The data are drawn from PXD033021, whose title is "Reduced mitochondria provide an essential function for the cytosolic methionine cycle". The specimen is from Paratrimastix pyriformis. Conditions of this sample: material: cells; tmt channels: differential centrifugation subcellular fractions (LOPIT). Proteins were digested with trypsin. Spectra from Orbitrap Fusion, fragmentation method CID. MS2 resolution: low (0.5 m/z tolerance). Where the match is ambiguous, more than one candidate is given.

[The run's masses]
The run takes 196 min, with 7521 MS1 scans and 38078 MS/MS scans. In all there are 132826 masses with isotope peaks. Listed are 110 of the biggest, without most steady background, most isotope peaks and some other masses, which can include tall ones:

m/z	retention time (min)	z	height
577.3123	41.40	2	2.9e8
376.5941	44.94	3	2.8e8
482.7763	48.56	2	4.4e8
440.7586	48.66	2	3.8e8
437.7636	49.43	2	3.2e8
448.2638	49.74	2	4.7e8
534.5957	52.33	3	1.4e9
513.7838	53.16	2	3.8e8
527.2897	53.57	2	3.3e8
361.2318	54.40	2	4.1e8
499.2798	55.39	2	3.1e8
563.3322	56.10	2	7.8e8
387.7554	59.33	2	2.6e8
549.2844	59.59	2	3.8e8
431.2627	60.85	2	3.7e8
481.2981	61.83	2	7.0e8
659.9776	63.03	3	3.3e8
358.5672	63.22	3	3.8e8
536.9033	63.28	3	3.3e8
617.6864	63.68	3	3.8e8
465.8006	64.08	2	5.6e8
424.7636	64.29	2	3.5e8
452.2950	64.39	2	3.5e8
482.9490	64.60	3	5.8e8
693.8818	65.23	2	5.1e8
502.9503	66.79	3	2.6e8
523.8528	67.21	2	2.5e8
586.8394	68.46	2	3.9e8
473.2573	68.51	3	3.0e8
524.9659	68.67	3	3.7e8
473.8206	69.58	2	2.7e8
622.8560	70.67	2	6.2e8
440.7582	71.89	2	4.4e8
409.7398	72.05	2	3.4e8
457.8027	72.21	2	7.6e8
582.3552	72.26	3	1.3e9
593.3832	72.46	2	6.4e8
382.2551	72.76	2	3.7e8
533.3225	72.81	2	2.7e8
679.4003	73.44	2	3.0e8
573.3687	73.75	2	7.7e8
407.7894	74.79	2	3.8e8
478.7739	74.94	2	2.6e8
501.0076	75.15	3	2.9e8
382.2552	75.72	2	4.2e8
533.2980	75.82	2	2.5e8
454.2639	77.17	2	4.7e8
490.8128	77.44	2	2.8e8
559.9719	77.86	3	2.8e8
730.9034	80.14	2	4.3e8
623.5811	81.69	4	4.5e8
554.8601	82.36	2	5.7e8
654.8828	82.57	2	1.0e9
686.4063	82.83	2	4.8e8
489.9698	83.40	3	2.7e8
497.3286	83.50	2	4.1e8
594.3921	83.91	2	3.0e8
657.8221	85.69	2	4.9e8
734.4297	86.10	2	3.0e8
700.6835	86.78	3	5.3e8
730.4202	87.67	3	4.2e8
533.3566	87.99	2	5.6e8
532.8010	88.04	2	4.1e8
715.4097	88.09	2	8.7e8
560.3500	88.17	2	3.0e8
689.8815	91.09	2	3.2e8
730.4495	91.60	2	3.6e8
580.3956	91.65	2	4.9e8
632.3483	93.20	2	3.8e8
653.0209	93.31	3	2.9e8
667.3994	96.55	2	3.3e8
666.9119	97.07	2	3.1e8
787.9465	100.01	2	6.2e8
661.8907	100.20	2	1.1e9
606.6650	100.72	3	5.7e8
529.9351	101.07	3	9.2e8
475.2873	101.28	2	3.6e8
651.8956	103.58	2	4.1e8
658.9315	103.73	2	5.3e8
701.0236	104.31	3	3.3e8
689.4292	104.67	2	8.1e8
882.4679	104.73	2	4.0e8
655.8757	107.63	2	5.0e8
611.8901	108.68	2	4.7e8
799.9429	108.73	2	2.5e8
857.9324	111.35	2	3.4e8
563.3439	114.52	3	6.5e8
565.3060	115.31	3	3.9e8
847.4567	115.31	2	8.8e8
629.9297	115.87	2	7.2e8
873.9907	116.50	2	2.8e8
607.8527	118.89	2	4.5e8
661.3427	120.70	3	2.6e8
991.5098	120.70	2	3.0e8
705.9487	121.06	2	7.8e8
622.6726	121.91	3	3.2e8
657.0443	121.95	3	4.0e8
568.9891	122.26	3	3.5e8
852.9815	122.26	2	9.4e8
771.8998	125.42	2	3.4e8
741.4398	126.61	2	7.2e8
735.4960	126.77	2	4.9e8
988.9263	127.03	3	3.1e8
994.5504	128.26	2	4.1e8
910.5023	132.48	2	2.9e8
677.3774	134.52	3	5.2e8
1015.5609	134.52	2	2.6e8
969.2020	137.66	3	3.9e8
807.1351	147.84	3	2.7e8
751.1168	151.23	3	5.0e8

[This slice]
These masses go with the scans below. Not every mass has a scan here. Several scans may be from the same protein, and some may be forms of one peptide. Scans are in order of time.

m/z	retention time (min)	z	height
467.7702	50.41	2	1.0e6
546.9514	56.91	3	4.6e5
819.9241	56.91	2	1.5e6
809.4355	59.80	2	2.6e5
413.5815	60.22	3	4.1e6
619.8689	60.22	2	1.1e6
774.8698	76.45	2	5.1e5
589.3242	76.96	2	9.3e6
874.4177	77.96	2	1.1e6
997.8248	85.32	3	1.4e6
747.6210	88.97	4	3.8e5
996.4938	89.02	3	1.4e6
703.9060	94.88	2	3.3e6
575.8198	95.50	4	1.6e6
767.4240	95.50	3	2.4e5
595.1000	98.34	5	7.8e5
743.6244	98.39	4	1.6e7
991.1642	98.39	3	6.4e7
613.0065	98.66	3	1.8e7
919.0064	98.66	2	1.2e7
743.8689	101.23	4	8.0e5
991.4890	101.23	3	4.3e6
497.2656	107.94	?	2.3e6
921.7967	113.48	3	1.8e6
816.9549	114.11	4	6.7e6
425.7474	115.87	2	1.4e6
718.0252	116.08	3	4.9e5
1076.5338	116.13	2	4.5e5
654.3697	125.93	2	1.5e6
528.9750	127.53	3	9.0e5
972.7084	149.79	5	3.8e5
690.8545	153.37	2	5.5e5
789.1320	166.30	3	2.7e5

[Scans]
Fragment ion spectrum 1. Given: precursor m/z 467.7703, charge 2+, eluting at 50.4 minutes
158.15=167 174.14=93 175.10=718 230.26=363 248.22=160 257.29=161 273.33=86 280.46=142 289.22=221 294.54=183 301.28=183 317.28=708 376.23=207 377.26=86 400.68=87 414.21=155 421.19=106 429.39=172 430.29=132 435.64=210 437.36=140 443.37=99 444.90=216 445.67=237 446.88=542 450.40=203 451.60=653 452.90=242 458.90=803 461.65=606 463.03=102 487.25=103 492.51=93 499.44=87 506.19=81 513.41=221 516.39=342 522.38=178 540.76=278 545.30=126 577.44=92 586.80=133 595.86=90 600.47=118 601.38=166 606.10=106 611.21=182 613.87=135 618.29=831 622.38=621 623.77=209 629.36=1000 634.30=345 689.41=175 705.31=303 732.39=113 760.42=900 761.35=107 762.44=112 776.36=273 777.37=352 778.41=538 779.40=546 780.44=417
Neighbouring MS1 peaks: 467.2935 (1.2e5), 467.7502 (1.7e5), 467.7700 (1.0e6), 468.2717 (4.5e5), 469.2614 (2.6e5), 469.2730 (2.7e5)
Peptide: [TMT6plex]-AGASIMR
Confidence: 80%
Protein: Exportin-1/Importin-beta-like domain-containing protein (PAPYR_7513, A0ABQ8UFC4), if the peptide is right
Assigned peaks: 175.10 (y1) | 301.28 (b1) | 429.39 (b3) | 458.90 (precursor-H2O++) | 506.19 (y4) | 516.39 (b4) | 577.44 (y5) | 629.36 (b5) | 634.30 (y6) | 760.42 (b6) | 761.35 (b6 13C)

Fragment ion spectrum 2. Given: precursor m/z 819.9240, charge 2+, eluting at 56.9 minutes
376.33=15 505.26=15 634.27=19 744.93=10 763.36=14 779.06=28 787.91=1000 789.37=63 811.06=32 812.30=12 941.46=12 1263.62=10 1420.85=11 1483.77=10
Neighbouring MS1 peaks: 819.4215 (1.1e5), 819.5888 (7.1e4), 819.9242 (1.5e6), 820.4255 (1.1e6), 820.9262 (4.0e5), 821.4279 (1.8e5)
Peptide: [TMT6plex]-GGM[Oxidation]ANSIEEEK[TMT6plex]
Confidence: 90%
Protein: Pyruvate:ferredoxin oxidoreductase (PAPYR_5359, A0ABQ8UHW7)
Assigned peaks: 376.33 (y1) | 505.26 (y2) | 634.27 (y3) | 811.06 (precursor-H2O++) | 1263.62 (b10)

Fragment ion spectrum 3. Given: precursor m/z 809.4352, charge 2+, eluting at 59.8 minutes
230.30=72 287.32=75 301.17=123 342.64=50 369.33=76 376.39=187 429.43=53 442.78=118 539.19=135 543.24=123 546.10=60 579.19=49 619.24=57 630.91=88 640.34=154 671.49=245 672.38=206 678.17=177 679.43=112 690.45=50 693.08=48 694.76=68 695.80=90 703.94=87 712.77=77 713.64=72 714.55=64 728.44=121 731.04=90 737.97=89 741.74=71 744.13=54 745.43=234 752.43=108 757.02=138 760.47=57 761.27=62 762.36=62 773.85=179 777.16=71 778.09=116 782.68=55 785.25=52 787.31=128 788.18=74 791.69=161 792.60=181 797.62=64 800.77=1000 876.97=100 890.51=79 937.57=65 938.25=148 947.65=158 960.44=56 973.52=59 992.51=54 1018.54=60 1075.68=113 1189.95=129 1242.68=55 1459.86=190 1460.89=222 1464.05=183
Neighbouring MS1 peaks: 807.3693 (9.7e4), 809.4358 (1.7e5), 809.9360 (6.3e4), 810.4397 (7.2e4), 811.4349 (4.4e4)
Peptide: [TMT6plex]-AQNGAGSYTYK[TMT6plex]
Confidence: 99%
Protein: Uncharacterized protein (PAPYR_1803, A0ABQ8URB5)
Assigned peaks: 301.17 (b1) | 376.39 (y1) | 429.43 (b2) | 539.19 (y2) | 543.24 (b3) | 640.34 (y3) | 671.49 (b5) | 728.44 (b6) | 797.62 (b7-H2O) | 800.77 (precursor-H2O++) | 890.51 (y5) | 947.65 (y6) | 960.44 (b8-H2O) | 1018.54 (y7) | 1075.68 (y8) | 1242.68 (b10)

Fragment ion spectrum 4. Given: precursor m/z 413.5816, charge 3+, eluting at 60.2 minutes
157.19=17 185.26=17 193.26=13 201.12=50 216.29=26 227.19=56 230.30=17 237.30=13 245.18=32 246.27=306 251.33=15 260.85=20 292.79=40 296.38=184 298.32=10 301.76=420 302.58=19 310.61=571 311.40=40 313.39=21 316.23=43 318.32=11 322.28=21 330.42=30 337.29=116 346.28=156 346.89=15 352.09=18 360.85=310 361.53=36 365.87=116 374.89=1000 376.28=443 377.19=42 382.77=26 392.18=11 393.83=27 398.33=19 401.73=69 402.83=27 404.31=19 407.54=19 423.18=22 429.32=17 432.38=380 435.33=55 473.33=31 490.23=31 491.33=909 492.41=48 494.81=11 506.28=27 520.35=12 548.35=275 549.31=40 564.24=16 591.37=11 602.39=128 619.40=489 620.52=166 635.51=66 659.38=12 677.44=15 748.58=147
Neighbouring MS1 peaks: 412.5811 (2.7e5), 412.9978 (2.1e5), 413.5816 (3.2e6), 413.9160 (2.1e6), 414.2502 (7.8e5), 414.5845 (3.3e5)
Peptide: LHALLAEDK[TMT6plex]
Confidence: 99%
Protein: Pyruvate:ferredoxin oxidoreductase (PAPYR_5359, A0ABQ8UHW7)
Assigned peaks: 246.27 (y2++) | 310.61 (b6++ or y3++) | 322.28 (b3) | 337.29 (y4-H2O++) | 346.28 (y4++) | 365.87 (b7-H2O++) | 374.89 (b7++) | 376.28 (y1) | 377.19 (y1 13C) | 432.38 (b8++) | 435.33 (b4) | 473.33 (y2-H2O) | 491.33 (y2) | 492.41 (y2 13C) | 548.35 (b5) | 549.31 (b5 13C) | 602.39 (y3-H2O) | 619.40 (b6) | 620.52 (b6 13C) | 748.58 (b7)

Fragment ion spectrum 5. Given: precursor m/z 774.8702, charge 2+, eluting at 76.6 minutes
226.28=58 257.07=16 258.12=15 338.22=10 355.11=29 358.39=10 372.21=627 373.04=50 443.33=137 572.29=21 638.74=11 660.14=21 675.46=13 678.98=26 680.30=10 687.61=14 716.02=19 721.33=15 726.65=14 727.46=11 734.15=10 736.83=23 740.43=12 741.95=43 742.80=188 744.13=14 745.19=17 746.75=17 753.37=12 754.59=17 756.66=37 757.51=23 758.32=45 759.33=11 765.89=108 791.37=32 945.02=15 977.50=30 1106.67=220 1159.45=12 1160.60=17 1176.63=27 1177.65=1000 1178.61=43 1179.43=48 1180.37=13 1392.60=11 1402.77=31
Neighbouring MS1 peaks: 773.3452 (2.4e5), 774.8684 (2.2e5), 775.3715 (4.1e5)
Peptide: [TMT6plex]-QM[Oxidation]ATNWEAPQQ
Confidence: 99%
Protein: Pyruvate:ferredoxin oxidoreductase (PAPYR_5359, A0ABQ8UHW7)
Assigned peaks: 355.11 (y3-NH3) | 372.21 (y3) | 373.04 (y3 13C) | 443.33 (y4) | 572.29 (y5) | 660.14 (b4-NH3) | 758.32 (y6) | 759.33 (y6 13C) | 765.89 (precursor-H2O++) | 791.37 (b5) | 977.50 (b6) | 1106.67 (b7) | 1177.65 (b8) | 1178.61 (b8 13C) | 1402.77 (b10)

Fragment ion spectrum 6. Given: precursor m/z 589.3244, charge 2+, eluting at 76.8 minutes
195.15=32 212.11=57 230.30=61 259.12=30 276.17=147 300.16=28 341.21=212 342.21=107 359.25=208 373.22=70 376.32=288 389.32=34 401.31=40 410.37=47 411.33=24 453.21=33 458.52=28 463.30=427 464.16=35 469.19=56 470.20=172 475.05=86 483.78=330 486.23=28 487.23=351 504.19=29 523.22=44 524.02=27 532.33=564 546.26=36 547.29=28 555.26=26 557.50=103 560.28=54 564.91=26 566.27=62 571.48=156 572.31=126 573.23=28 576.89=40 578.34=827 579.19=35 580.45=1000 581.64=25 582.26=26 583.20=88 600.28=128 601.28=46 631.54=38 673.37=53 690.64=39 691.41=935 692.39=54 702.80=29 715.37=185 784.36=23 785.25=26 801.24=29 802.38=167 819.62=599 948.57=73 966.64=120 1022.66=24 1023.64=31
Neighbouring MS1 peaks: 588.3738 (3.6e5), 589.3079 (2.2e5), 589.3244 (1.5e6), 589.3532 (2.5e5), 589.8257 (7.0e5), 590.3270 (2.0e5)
Peptide: NPFQLDSK[TMT6plex]
Confidence: 99%
Protein: Pyruvate:ferredoxin oxidoreductase (PAPYR_5359, A0ABQ8UHW7)
Assigned peaks: 195.15 (b2-NH3) | 212.11 (b2) | 341.21 (b3-H2O) | 359.25 (b3 or y1-NH3) | 376.32 (y1) | 410.37 (y5++) | 463.30 (y2) | 464.16 (y2 13C) | 469.19 (b4-H2O) | 470.20 (b4-NH3) | 483.78 (y6++) | 487.23 (b4) | 532.33 (y7++) | 560.28 (y3-H2O) | 578.34 (y3) | 579.19 (y3 13C) | 580.45 (precursor-H2O++) | 582.26 (b5-H2O) | 583.20 (b5-NH3) | 600.28 (b5) | 601.28 (b5 13C) | 673.37 (y4-H2O) | 691.41 (y4) | 692.39 (y4 13C) | 715.37 (b6) | 784.36 (b7-H2O) | 802.38 (b7) | 819.62 (y5) | 948.57 (y6-H2O) | 966.64 (y6)

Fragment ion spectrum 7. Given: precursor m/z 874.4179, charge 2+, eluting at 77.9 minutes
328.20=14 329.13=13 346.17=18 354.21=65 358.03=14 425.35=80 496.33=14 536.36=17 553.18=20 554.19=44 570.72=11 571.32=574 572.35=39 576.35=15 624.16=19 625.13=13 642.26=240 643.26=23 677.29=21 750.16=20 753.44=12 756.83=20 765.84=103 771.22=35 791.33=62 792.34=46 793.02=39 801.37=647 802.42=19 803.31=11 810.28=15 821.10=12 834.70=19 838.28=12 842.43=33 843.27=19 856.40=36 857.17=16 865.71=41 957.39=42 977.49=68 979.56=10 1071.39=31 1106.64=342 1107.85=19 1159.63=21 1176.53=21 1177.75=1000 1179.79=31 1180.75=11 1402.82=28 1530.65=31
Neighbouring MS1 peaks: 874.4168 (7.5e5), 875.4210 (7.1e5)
Against scan 5, this peptide measures about 199.10 Da heavier. The peaks in common include scan 5's b5, b6, b7, b8 and b10. Shifted by that mass: that scan's y3 to 571.32 (y5 here), y4 to 642.26 (y6 here), y5 to 771.22 (y7 here), y6 to 957.39 (y8 here).
Peptide: [TMT6plex]-QM[Oxidation]ATNWEAPQQAQ
Confidence: 99%
Protein: Pyruvate:ferredoxin oxidoreductase (PAPYR_5359, A0ABQ8UHW7)
Assigned peaks: 346.17 (y3) | 553.18 (y5-H2O) | 554.19 (y5-NH3) | 571.32 (y5) | 572.35 (y5 13C) | 642.26 (y6) | 643.26 (y6 13C) | 677.29 (b4) | 765.84 (b11++) | 771.22 (y7) | 791.33 (b5) | 957.39 (y8) | 977.49 (b6) | 1071.39 (y9) | 1106.64 (b7) | 1159.63 (b8-H2O) | 1177.75 (b8) | 1402.82 (b10) | 1530.65 (b11)

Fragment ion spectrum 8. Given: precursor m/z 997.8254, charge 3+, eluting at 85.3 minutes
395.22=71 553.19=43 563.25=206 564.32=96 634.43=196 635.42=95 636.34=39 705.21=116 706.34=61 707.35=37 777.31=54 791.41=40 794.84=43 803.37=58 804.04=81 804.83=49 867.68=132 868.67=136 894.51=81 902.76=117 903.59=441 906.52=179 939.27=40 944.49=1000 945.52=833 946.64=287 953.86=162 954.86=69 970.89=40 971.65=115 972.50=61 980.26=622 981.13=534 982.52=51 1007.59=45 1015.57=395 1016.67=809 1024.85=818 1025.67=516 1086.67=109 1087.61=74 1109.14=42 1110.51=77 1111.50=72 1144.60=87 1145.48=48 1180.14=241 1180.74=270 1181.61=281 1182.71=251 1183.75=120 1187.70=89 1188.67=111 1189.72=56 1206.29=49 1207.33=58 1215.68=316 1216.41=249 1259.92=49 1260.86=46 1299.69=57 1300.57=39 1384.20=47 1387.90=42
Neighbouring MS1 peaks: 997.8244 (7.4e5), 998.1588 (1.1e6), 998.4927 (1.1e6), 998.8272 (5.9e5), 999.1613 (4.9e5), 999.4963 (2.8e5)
Peptide: [TMT6plex]-QM[Oxidation]ATNW[Trp->Kynurenin]EAPQQAQATAAPAAAAPAPAAH
Confidence: 35%
Protein: Pyruvate:ferredoxin oxidoreductase (PAPYR_5359, A0ABQ8UHW7), if the peptide is right
Assigned peaks: 395.22 (y4) | 563.25 (y6) | 564.32 (y6 13C) | 634.43 (y7) | 635.42 (y7 13C) | 705.21 (y8) | 706.34 (y8 13C) | 791.41 (b5) | 867.68 (b13++) | 902.76 (b14++) | 944.49 (y11) | 953.86 (b15++) | 980.26 (b16-H2O++) | 1015.57 (y12) | 1024.85 (b17++) | 1086.67 (y13) | 1087.61 (y13 13C) | 1110.51 (b7) | 1181.61 (b8) | 1182.71 (b8 13C) | 1187.70 (y14) | 1206.29 (b22-H2O++)

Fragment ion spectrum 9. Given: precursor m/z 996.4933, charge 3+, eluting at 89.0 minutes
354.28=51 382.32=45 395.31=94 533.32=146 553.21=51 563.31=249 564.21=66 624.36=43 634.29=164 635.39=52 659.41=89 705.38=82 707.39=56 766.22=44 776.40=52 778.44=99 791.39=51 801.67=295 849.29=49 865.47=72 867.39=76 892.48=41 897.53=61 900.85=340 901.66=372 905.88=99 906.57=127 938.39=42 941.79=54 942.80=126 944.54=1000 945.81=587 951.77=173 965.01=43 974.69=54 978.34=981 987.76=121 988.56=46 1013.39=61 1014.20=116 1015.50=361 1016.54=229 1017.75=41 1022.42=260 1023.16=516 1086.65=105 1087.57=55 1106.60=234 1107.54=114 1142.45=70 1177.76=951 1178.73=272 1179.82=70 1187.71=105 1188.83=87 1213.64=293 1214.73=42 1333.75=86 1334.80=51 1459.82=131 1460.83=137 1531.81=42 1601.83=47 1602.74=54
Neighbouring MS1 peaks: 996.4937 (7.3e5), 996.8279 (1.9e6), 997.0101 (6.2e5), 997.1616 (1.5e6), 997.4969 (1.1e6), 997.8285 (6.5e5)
Peptide: [TMT6plex]-QM[Oxidation]ATNWEAPQQAQATAAPAAAAPAPAAH
Confidence: 90%
Protein: Pyruvate:ferredoxin oxidoreductase (PAPYR_5359, A0ABQ8UHW7)
Assigned peaks: 395.31 (y4) | 563.31 (y6) | 564.21 (y6 13C) | 634.29 (y7) | 635.39 (y7 13C) | 659.41 (b4-H2O) | 705.38 (y8) | 776.40 (y9) | 791.39 (b5) | 801.67 (b12++) | 900.85 (b14++) | 905.88 (y20++) | 941.79 (y21++) | 942.80 (b15-H2O++) | 944.54 (y11) | 951.77 (b15++) | 978.34 (b16-H2O++) | 1015.50 (y12) | 1016.54 (y12 13C) | 1022.42 (b17++) | 1086.65 (y13) | 1087.57 (y13 13C) | 1106.60 (b7 or b19++) | 1177.76 (b21++ or b8) | 1187.71 (y14) | 1188.83 (y14 13C) | 1601.83 (b12) | 1602.74 (b12 13C)

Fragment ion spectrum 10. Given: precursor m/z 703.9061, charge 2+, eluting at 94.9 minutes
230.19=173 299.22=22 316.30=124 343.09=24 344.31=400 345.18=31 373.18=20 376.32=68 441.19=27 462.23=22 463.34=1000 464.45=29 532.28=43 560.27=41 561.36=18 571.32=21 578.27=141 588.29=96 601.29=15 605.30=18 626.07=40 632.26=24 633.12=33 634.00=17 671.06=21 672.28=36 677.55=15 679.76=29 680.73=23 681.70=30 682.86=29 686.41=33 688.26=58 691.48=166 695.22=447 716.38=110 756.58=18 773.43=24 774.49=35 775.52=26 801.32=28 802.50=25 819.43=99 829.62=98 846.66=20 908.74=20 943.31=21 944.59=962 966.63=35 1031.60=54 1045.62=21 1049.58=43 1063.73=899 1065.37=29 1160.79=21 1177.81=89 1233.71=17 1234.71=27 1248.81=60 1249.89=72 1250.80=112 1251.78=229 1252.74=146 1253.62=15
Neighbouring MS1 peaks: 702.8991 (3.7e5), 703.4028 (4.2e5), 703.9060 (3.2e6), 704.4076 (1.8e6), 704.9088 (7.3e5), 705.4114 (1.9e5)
Relative to scan 6, the neutral mass is about 229.16 Da heavier. The peaks in common include that scan's y1, y2, y3, y4, y5 and y6. Moved by the same mass: that scan's b2 to 441.19, b4 to 716.38, b5 to 829.62, b6 to 944.59, b7 to 1031.60.
Peptide: [TMT6plex]-NPFQLDSK[TMT6plex]
Confidence: 99%
Protein: Pyruvate:ferredoxin oxidoreductase (PAPYR_5359, A0ABQ8UHW7)
Assigned peaks: 316.30 (a1) | 344.31 (b1) | 376.32 (y1) | 441.19 (b2) | 463.34 (y2) | 464.45 (y2 13C) | 571.32 (b3-NH3) | 578.27 (y3) | 588.29 (b3) | 691.48 (y4) | 695.22 (precursor-H2O++) | 716.38 (b4) | 819.43 (y5) | 829.62 (b5) | 944.59 (b6) | 966.63 (y6) | 1031.60 (b7) | 1045.62 (y7-H2O) | 1063.73 (y7)

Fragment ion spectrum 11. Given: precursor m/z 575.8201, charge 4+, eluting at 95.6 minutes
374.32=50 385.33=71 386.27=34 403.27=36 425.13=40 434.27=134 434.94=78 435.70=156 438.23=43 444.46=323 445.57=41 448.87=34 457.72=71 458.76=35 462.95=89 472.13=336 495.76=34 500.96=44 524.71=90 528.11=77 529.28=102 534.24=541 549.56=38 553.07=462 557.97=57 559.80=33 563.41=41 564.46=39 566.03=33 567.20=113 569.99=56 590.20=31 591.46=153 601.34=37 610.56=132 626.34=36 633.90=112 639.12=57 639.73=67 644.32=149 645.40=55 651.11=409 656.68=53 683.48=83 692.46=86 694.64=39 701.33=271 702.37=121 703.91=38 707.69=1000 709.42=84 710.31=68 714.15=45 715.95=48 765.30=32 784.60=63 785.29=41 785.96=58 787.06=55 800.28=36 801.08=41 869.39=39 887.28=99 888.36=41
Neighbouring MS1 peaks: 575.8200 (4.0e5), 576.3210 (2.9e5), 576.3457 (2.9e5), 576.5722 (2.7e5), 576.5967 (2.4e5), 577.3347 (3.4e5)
Peptide: [TMT6plex]-K[TMT6plex]NHTDFVIWGDGSPLR
Confidence: 95%
Protein: GDP-L-fucose synthase (PAPYR_10347, A0ABQ8U7X3)
Assigned peaks: 385.33 (y3) | 444.46 (y8++) | 472.13 (y4) | 529.28 (y5) | 534.24 (b9+++ or y14+++) | 553.07 (b10+++) | 591.46 (b11+++) | 610.56 (b12+++) | 644.32 (y6) | 645.40 (y6 13C) | 651.11 (b7++) | 683.48 (b2-H2O) | 701.33 (y7 or b2) | 707.69 (b8++) | 709.42 (b15+++) | 887.28 (y8) | 888.36 (y8 13C)

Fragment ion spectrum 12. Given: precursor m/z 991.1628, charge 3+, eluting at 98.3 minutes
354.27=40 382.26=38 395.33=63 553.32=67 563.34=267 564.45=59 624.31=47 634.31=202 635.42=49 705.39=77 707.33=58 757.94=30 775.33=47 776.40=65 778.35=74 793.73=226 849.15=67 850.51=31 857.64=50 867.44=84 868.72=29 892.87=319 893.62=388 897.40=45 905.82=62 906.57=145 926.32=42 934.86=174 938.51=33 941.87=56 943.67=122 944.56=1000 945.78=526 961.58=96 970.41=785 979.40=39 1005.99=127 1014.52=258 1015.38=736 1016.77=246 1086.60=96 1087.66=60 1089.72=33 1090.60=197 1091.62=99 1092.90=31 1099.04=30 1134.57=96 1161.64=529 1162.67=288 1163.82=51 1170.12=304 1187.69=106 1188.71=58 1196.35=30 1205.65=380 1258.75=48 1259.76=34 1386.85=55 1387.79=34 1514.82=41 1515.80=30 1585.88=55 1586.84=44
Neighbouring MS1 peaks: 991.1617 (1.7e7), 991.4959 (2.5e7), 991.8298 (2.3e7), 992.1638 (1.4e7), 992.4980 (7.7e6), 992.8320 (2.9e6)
Against scan 9, this peptide measures about 15.99 Da lighter. The peaks in common include that scan's y4, y6, y7, y8, y9, y11, y13 and y14. Shifted by that mass, divided by the ion's charge: that scan's b5 to 775.33, b14++ to 892.87, b15++ to 943.67, b17++ to 1014.52.
Peptide: [TMT6plex]-QMATNWEAPQQAQATAAPAAAAPAPAAH
Confidence: 98%
Protein: Pyruvate:ferredoxin oxidoreductase (PAPYR_5359, A0ABQ8UHW7)
Assigned peaks: 395.33 (y4) | 563.34 (y6) | 564.45 (y6 13C) | 634.31 (y7) | 635.42 (y7 13C) | 705.39 (y8) | 775.33 (b5) | 776.40 (y9) | 793.73 (y18++) | 892.87 (b14++) | 943.67 (b15++) | 944.56 (y11) | 961.58 (b6) | 1014.52 (b17++) | 1086.60 (y13) | 1087.66 (y13 13C) | 1089.72 (b19-H2O++) | 1090.60 (b7) | 1091.62 (b7 13C) | 1161.64 (b8) | 1162.67 (b8 13C) | 1187.69 (y14) | 1188.71 (y14 13C) | 1514.82 (b11) | 1515.80 (b11 13C)

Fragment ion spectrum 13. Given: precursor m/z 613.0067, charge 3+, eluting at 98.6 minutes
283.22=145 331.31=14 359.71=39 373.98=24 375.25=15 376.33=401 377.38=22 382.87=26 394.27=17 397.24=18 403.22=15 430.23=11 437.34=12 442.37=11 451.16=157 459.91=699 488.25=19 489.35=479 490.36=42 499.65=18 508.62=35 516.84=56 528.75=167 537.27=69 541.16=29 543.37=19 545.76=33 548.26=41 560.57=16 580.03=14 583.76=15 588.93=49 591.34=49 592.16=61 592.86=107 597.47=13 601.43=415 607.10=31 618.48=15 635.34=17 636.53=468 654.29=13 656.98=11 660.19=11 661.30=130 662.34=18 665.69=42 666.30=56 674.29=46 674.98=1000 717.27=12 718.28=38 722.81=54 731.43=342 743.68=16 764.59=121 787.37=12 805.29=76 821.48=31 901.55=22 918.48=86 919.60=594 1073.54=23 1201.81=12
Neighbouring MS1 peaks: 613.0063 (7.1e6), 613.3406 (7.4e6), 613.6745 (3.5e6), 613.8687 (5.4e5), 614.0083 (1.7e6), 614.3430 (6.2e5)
Peptide: [TMT6plex]-SC[Carbamidomethyl]AIGSNPGQFLK[TMT6plex]
Confidence: 99%
Protein: Pyruvate:ferredoxin oxidoreductase (PAPYR_5359, A0ABQ8UHW7)
Assigned peaks: 376.33 (y1) | 377.38 (y1 13C) | 382.87 (y4++) | 459.91 (y6++) | 489.35 (y2) | 490.36 (y2 13C) | 516.84 (y7++) | 528.75 (b9-H2O++ or b9-NH3++) | 537.27 (b9++) | 548.26 (b3) | 588.93 (y9++) | 601.43 (b10++) | 607.10 (precursor-H2O+++) | 636.53 (y3) | 661.30 (b4) | 662.34 (b4 13C) | 674.98 (b11++) | 718.28 (b5) | 731.43 (b12++) | 764.59 (y4) | 805.29 (b6) | 821.48 (y5) | 918.48 (y6) | 919.60 (b7) | 1073.54 (b9)

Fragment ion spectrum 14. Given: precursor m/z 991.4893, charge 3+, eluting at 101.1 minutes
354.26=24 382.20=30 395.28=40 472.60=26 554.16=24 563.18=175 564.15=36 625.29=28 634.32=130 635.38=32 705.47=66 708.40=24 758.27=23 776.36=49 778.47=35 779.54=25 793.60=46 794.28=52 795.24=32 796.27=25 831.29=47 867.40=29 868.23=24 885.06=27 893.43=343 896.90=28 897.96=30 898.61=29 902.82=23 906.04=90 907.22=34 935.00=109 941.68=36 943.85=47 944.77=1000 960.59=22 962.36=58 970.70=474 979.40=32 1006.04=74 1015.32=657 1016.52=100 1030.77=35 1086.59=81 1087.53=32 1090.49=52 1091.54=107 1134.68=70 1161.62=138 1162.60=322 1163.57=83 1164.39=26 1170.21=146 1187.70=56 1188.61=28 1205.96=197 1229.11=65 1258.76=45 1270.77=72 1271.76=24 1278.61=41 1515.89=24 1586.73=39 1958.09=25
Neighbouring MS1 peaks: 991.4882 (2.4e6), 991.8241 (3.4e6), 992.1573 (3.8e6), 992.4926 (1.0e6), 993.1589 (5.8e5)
Relative to scan 12, the neutral mass is about 0.98 Da heavier. The peaks in common include scan 12's y4, y6, y7, y8, y11, y13, y14 and y18++.
Peptide: [TMT6plex]-Q[Deamidated]MATNWEAPQQAQATAAPAAAAPAPAAH
Confidence: 85%
Competing matches: [TMT6plex]-QMATN[Deamidated]WEAPQQAQATAAPAAAAPAPAAH - 15%
Protein: Pyruvate:ferredoxin oxidoreductase (PAPYR_5359, A0ABQ8UHW7)
Assigned peaks (best match): 395.28 (y4) | 563.18 (y6) | 564.15 (y6 13C) | 634.32 (y7) | 635.38 (y7 13C) | 705.47 (y8) | 793.60 (y18++) | 893.43 (b14++) | 906.04 (y20++) | 935.00 (b15-H2O++) | 941.68 (y21++) | 944.77 (y11) | 962.36 (b6) | 970.70 (b16-H2O++) | 979.40 (b16++) | 1015.32 (b17++ or y12) | 1086.59 (y13) | 1087.53 (y13 13C) | 1091.54 (b7) | 1162.60 (b8) | 1163.57 (b8 13C) | 1170.21 (b21++) | 1187.70 (y14) | 1188.61 (y14 13C) | 1205.96 (b22++) | 1258.76 (y15) | 1515.89 (b11) | 1586.73 (b12) | 1958.09 (b16)

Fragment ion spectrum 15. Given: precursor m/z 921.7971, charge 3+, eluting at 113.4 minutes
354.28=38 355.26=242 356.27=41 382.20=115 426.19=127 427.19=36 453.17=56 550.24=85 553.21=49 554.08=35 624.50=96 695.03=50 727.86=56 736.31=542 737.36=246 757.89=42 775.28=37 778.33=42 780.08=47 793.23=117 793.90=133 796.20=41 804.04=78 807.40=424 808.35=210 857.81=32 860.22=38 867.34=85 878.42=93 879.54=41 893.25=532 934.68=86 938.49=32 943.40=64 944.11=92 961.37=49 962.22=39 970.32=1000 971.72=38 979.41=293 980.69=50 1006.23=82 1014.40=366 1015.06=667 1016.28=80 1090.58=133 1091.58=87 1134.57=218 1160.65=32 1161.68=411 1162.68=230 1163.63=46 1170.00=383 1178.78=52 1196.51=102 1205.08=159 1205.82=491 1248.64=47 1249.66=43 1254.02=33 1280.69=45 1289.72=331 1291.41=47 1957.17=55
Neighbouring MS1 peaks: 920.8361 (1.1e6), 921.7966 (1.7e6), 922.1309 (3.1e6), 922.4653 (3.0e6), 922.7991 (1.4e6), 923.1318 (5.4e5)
Against scan 12, this peptide measures about 208.10 Da lighter. The peaks in common include that scan's b5, b6, b7, b8, b14++ and b17++. Shifted by that mass: that scan's y6 to 355.26 (y4 here), y7 to 426.19 (y5 here), y11 to 736.31 (y9 here), y13 to 878.42 (y11 here), y14 to 979.41 (y12 here).
Peptide: [TMT6plex]-QMATNWEAPQQAQATAAPAAAAPAPA
Confidence: 90%
Protein: Pyruvate:ferredoxin oxidoreductase (PAPYR_5359, A0ABQ8UHW7)
Assigned peaks: 355.26 (y4) | 356.27 (y4 13C) | 426.19 (y5) | 427.19 (y5 13C) | 550.24 (y7-H2O) | 736.31 (y9) | 737.36 (y9 13C) | 775.28 (b5) | 807.40 (y10) | 808.35 (y10 13C) | 878.42 (y11) | 879.54 (y11 13C) | 893.25 (b14++) | 934.68 (b15-H2O++) | 961.37 (b6) | 970.32 (b16-H2O++) | 979.41 (y12) | 1014.40 (b17++) | 1090.58 (b7) | 1091.58 (b7 13C) | 1161.68 (b8) | 1162.68 (b8 13C) | 1170.00 (b21++) | 1178.78 (y14) | 1196.51 (b22-H2O++ or b22-NH3++) | 1205.08 (b22++)

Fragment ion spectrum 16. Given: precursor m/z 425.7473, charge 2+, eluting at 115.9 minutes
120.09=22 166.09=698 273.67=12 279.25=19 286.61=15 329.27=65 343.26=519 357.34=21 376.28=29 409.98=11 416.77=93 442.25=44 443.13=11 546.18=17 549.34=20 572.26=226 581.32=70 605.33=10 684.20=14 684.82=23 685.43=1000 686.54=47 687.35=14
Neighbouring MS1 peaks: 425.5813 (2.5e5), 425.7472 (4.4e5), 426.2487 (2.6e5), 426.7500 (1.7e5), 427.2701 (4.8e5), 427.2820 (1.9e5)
Peptide: no reliable match

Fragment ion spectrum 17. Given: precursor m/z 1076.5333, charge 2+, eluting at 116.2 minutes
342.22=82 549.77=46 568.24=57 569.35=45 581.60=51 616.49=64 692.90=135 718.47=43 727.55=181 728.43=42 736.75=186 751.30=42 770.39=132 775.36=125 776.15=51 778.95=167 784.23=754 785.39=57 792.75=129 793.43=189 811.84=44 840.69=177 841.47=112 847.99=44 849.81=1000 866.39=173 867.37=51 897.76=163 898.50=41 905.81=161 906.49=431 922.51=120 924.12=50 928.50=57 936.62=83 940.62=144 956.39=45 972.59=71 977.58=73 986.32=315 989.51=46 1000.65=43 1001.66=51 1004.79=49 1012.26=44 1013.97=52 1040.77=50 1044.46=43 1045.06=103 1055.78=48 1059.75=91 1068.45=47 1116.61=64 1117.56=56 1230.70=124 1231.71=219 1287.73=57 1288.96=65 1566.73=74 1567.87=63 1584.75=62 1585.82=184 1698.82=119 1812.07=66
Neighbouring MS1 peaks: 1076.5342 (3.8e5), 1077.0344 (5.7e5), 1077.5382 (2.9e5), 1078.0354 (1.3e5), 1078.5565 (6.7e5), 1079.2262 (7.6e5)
Peptide: [TMT6plex]-AVHEAESYNGPSILIC[Carbamidomethyl]Y
Confidence: 99%
Protein: Pyruvate:ferredoxin oxidoreductase (PAPYR_5359, A0ABQ8UHW7)
Assigned peaks: 342.22 (y2) | 568.24 (y4) | 692.90 (b11++) | 727.55 (b12-H2O++) | 784.23 (b13-H2O++) | 849.81 (b14++) | 866.39 (b6) | 867.37 (b6 13C) | 922.51 (y8) | 986.32 (b16++) | 1116.61 (b8) | 1117.56 (b8 13C) | 1230.70 (b9) | 1287.73 (b10) | 1566.73 (b13-H2O) | 1584.75 (b13)

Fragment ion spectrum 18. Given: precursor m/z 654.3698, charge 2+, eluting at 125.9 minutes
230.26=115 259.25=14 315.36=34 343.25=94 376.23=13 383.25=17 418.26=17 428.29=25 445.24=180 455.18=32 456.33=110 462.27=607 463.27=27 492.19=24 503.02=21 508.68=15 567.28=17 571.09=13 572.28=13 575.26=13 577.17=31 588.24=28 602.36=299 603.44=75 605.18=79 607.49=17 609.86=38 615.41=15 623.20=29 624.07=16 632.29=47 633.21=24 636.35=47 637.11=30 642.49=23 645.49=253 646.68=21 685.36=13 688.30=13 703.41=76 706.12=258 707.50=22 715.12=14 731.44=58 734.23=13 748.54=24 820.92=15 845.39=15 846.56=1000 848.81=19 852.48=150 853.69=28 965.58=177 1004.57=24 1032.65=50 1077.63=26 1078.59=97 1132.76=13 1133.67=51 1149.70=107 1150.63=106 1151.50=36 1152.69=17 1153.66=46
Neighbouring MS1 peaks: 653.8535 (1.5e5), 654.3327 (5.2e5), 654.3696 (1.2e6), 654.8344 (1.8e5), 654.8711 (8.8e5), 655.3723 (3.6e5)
Peptide: [TMT6plex]-LLFQDWTR
Confidence: 99%
Protein: Uncharacterized protein (PAPYR_1803, A0ABQ8URB5)
Assigned peaks: 315.36 (a1) | 343.25 (b1) | 428.29 (a2) | 445.24 (y3-NH3) | 456.33 (b2) | 462.27 (y3) | 463.27 (y3 13C) | 577.17 (y4) | 603.44 (b3) | 645.49 (precursor-H2O++) | 731.44 (b4) | 846.56 (b5) | 852.48 (y6) | 965.58 (y7) | 1004.57 (a6) | 1032.65 (b6) | 1133.67 (b7)

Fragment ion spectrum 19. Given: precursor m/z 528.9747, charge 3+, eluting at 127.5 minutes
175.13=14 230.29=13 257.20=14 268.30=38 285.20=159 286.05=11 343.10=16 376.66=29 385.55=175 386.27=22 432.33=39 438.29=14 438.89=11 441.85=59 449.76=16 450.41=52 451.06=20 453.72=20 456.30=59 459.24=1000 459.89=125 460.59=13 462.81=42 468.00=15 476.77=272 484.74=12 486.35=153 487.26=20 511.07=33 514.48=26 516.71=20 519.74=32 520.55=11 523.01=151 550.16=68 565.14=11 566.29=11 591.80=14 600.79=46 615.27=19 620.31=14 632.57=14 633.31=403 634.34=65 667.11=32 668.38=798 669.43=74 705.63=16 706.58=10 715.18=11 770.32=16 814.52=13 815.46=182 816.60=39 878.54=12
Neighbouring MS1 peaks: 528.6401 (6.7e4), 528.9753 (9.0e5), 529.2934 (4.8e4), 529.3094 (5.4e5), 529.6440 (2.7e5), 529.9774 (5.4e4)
Peptide: [TMT6plex]-LLPDFHFTPLR
Confidence: 99%
Protein: GDP-L-fucose synthase (PAPYR_10347, A0ABQ8U7X3)
Assigned peaks: 376.66 (y6-H2O++) | 385.55 (y6++) | 450.41 (y7-H2O++) | 456.30 (b2) | 459.24 (y7++) | 476.77 (b6++) | 486.35 (y4) | 487.26 (y4 13C) | 523.01 (precursor-H2O+++) | 550.16 (b7++) | 600.79 (b8++) | 633.31 (y5) | 634.34 (y5 13C) | 668.38 (b4) | 669.43 (b4 13C) | 815.46 (b5) | 816.60 (b5 13C)

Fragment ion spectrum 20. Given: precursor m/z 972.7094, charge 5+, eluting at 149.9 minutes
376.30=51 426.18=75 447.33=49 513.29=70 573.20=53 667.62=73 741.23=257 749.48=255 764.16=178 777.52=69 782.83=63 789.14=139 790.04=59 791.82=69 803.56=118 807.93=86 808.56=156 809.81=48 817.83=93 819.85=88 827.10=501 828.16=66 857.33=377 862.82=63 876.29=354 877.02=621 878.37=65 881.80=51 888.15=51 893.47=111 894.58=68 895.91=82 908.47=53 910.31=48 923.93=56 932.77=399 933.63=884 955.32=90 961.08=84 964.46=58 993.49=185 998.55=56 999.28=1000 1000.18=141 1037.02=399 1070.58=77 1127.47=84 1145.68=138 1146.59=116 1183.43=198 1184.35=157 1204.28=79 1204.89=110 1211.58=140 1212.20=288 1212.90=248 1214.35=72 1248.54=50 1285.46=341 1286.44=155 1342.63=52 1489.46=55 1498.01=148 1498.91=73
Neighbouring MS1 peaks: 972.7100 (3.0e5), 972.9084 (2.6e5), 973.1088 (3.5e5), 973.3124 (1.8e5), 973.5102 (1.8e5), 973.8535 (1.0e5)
Peptide: [TMT6plex]-LYHEQFGDNFTAVIPTNIFGPNDNYYIEGGHVIPGLIHK[TMT6plex] with an M+1 precursor
Confidence: 85%
Protein: GDP-L-fucose synthase (PAPYR_10347, A0ABQ8U7X3)
Assigned peaks: 376.30 (y1) | 447.33 (y6++) | 513.29 (y2) | 667.62 (b9++) | 741.23 (b10++) | 789.14 (y19+++) | 827.10 (b12++) | 857.33 (y21+++) | 876.29 (b13++) | 881.80 (y14++) | 893.47 (y6) | 894.58 (y6 13C) | 932.77 (y23+++ or b14++) | 999.28 (y25+++) | 1037.02 (y26+++) | 1145.68 (b18++) | 1183.43 (y19++) | 1211.58 (y20++) | 1285.46 (y21++) | 1498.01 (y25++)

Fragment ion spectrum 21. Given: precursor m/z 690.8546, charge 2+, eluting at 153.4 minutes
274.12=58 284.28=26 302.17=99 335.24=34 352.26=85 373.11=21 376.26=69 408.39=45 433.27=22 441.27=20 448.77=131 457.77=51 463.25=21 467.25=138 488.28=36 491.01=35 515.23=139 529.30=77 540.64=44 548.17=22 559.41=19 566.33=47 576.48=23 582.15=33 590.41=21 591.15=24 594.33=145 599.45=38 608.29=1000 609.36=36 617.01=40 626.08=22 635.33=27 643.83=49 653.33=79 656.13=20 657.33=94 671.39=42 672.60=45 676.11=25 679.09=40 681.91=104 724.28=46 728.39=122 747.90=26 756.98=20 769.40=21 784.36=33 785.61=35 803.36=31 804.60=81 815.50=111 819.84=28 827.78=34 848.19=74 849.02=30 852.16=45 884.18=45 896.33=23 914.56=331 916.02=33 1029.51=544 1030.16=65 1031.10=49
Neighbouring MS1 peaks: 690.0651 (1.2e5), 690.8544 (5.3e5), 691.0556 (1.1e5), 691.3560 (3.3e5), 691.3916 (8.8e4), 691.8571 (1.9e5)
Peptide: [TMT6plex]-DAIQASVDWF
Confidence: 99%
Protein: GDP-L-fucose synthase (PAPYR_10347, A0ABQ8U7X3)
Assigned peaks: 352.26 (y2) | 467.25 (y3) | 529.30 (b3) | 566.33 (y4) | 635.33 (y5-H2O) | 653.33 (y5) | 657.33 (b4) | 681.91 (precursor-H2O++) | 724.28 (y6) | 728.39 (b5) | 815.50 (b6) | 914.56 (b7) | 1029.51 (b8)

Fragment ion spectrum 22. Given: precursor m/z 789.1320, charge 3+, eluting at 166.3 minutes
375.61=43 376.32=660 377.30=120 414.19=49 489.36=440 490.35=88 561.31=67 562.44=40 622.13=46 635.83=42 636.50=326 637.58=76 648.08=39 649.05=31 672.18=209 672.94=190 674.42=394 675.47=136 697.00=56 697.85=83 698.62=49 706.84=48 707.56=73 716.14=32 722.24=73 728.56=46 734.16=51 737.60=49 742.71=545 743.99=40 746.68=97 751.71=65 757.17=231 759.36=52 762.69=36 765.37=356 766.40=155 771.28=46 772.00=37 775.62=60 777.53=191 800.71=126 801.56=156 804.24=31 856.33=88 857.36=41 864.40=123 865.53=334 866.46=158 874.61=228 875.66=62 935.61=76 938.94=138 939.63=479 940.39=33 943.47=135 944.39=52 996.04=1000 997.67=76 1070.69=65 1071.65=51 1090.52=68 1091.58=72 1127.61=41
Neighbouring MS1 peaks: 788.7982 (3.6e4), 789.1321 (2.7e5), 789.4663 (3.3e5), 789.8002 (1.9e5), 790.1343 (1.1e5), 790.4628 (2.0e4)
Peptide: [TMT6plex]-ALFLISPVGDTSAVEFIK[TMT6plex]
Confidence: 99%
Protein: Uncharacterized protein (PAPYR_1359, A0ABQ8USR0)
Assigned peaks: 376.32 (y1) | 377.30 (y1 13C) | 489.36 (y2) | 490.35 (y2 13C) | 561.31 (b3) | 636.50 (y3) | 637.58 (y3 13C) | 674.42 (b4) | 675.47 (b4 13C) | 697.85 (y11++) | 742.71 (b13-H2O++) | 746.68 (y12++) | 765.37 (y4) | 766.40 (y4 13C) | 864.40 (y5) | 865.53 (b15++) | 874.61 (b6) | 875.66 (b6 13C) | 935.61 (y6) | 938.94 (b16++) | 996.04 (b17++) | 1070.69 (b8) | 1071.65 (b8 13C)

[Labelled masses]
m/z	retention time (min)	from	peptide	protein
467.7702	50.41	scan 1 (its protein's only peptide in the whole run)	[TMT6plex]-AGASIMR (uncertain)	Exportin-1/Importin-beta-like domain-containing protein (A0ABQ8UFC4), if the peptide is right (rests on one peptide)
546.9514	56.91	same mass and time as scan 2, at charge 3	[TMT6plex]-GGM[Oxidation]ANSIEEEK[TMT6plex]	Pyruvate:ferredoxin oxidoreductase (A0ABQ8UHW7)
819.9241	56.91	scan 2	[TMT6plex]-GGM[Oxidation]ANSIEEEK[TMT6plex]	Pyruvate:ferredoxin oxidoreductase (A0ABQ8UHW7)
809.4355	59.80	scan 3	[TMT6plex]-AQNGAGSYTYK[TMT6plex]	Uncharacterized protein (A0ABQ8URB5)
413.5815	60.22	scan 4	LHALLAEDK[TMT6plex]	Pyruvate:ferredoxin oxidoreductase (A0ABQ8UHW7)
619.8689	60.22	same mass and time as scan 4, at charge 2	LHALLAEDK[TMT6plex]	Pyruvate:ferredoxin oxidoreductase (A0ABQ8UHW7)
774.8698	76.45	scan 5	[TMT6plex]-QM[Oxidation]ATNWEAPQQ	Pyruvate:ferredoxin oxidoreductase (A0ABQ8UHW7)
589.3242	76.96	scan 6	NPFQLDSK[TMT6plex]	Pyruvate:ferredoxin oxidoreductase (A0ABQ8UHW7)
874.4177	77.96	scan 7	[TMT6plex]-QM[Oxidation]ATNWEAPQQAQ	Pyruvate:ferredoxin oxidoreductase (A0ABQ8UHW7)
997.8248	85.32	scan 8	[TMT6plex]-QM[Oxidation]ATNW[Trp->Kynurenin]EAPQQAQATAAPAAAAPAPAAH (only a guess)	Pyruvate:ferredoxin oxidoreductase (A0ABQ8UHW7), if the peptide is right
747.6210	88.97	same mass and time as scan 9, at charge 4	[TMT6plex]-QM[Oxidation]ATNWEAPQQAQATAAPAAAAPAPAAH	Pyruvate:ferredoxin oxidoreductase (A0ABQ8UHW7)
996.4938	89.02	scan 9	[TMT6plex]-QM[Oxidation]ATNWEAPQQAQATAAPAAAAPAPAAH	Pyruvate:ferredoxin oxidoreductase (A0ABQ8UHW7)
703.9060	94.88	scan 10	[TMT6plex]-NPFQLDSK[TMT6plex]	Pyruvate:ferredoxin oxidoreductase (A0ABQ8UHW7)
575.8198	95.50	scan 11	[TMT6plex]-K[TMT6plex]NHTDFVIWGDGSPLR	GDP-L-fucose synthase (A0ABQ8U7X3)
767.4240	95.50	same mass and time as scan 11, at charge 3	[TMT6plex]-K[TMT6plex]NHTDFVIWGDGSPLR	GDP-L-fucose synthase (A0ABQ8U7X3)
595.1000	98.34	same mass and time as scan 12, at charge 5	[TMT6plex]-QMATNWEAPQQAQATAAPAAAAPAPAAH	Pyruvate:ferredoxin oxidoreductase (A0ABQ8UHW7)
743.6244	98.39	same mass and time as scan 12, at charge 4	[TMT6plex]-QMATNWEAPQQAQATAAPAAAAPAPAAH	Pyruvate:ferredoxin oxidoreductase (A0ABQ8UHW7)
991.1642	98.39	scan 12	[TMT6plex]-QMATNWEAPQQAQATAAPAAAAPAPAAH	Pyruvate:ferredoxin oxidoreductase (A0ABQ8UHW7)
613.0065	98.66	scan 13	[TMT6plex]-SC[Carbamidomethyl]AIGSNPGQFLK[TMT6plex]	Pyruvate:ferredoxin oxidoreductase (A0ABQ8UHW7)
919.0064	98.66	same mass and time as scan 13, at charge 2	[TMT6plex]-SC[Carbamidomethyl]AIGSNPGQFLK[TMT6plex]	Pyruvate:ferredoxin oxidoreductase (A0ABQ8UHW7)
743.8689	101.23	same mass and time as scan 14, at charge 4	[TMT6plex]-Q[Deamidated]MATNWEAPQQAQATAAPAAAAPAPAAH (site uncertain)	Pyruvate:ferredoxin oxidoreductase (A0ABQ8UHW7)
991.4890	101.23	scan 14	[TMT6plex]-Q[Deamidated]MATNWEAPQQAQATAAPAAAAPAPAAH (site uncertain)	Pyruvate:ferredoxin oxidoreductase (A0ABQ8UHW7)
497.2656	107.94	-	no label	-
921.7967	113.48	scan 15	[TMT6plex]-QMATNWEAPQQAQATAAPAAAAPAPA	Pyruvate:ferredoxin oxidoreductase (A0ABQ8UHW7)
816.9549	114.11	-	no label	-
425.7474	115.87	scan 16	no label	-
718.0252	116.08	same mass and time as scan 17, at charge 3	[TMT6plex]-AVHEAESYNGPSILIC[Carbamidomethyl]Y	Pyruvate:ferredoxin oxidoreductase (A0ABQ8UHW7)
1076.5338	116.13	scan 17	[TMT6plex]-AVHEAESYNGPSILIC[Carbamidomethyl]Y	Pyruvate:ferredoxin oxidoreductase (A0ABQ8UHW7)
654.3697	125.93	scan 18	[TMT6plex]-LLFQDWTR	Uncharacterized protein (A0ABQ8URB5)
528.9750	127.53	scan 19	[TMT6plex]-LLPDFHFTPLR	GDP-L-fucose synthase (A0ABQ8U7X3)
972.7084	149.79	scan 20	[TMT6plex]-LYHEQFGDNFTAVIPTNIFGPNDNYYIEGGHVIPGLIHK[TMT6plex] with an M+1 precursor	GDP-L-fucose synthase (A0ABQ8U7X3)
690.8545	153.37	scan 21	[TMT6plex]-DAIQASVDWF	GDP-L-fucose synthase (A0ABQ8U7X3)
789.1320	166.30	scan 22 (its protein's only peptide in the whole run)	[TMT6plex]-ALFLISPVGDTSAVEFIK[TMT6plex]	Uncharacterized protein (A0ABQ8USR0) (rests on one peptide)

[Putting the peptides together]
- Scans 2, 4, 5, 6, 7, 9, 10, 12, 13, 14, 15 and 17: 9 peptides of Pyruvate:ferredoxin oxidoreductase (PAPYR_5359, A0ABQ8UHW7). These scans cover residues 1047-1076, 1086-1096, 1119-1126, 1156-1164 and 1173-1200 of its 1200 residues. Scan 8 may belong here too.
- Scans 3 and 18: 2 peptides of Uncharacterized protein (PAPYR_1803, A0ABQ8URB5). These scans cover residues 808-818 and 906-913 of its 1780 residues.
- Scans 11, 19, 20 and 21: 4 peptides of GDP-L-fucose synthase (PAPYR_10347, A0ABQ8U7X3). These scans cover residues 160-198, 204-219 and 296-316 of its 325 residues.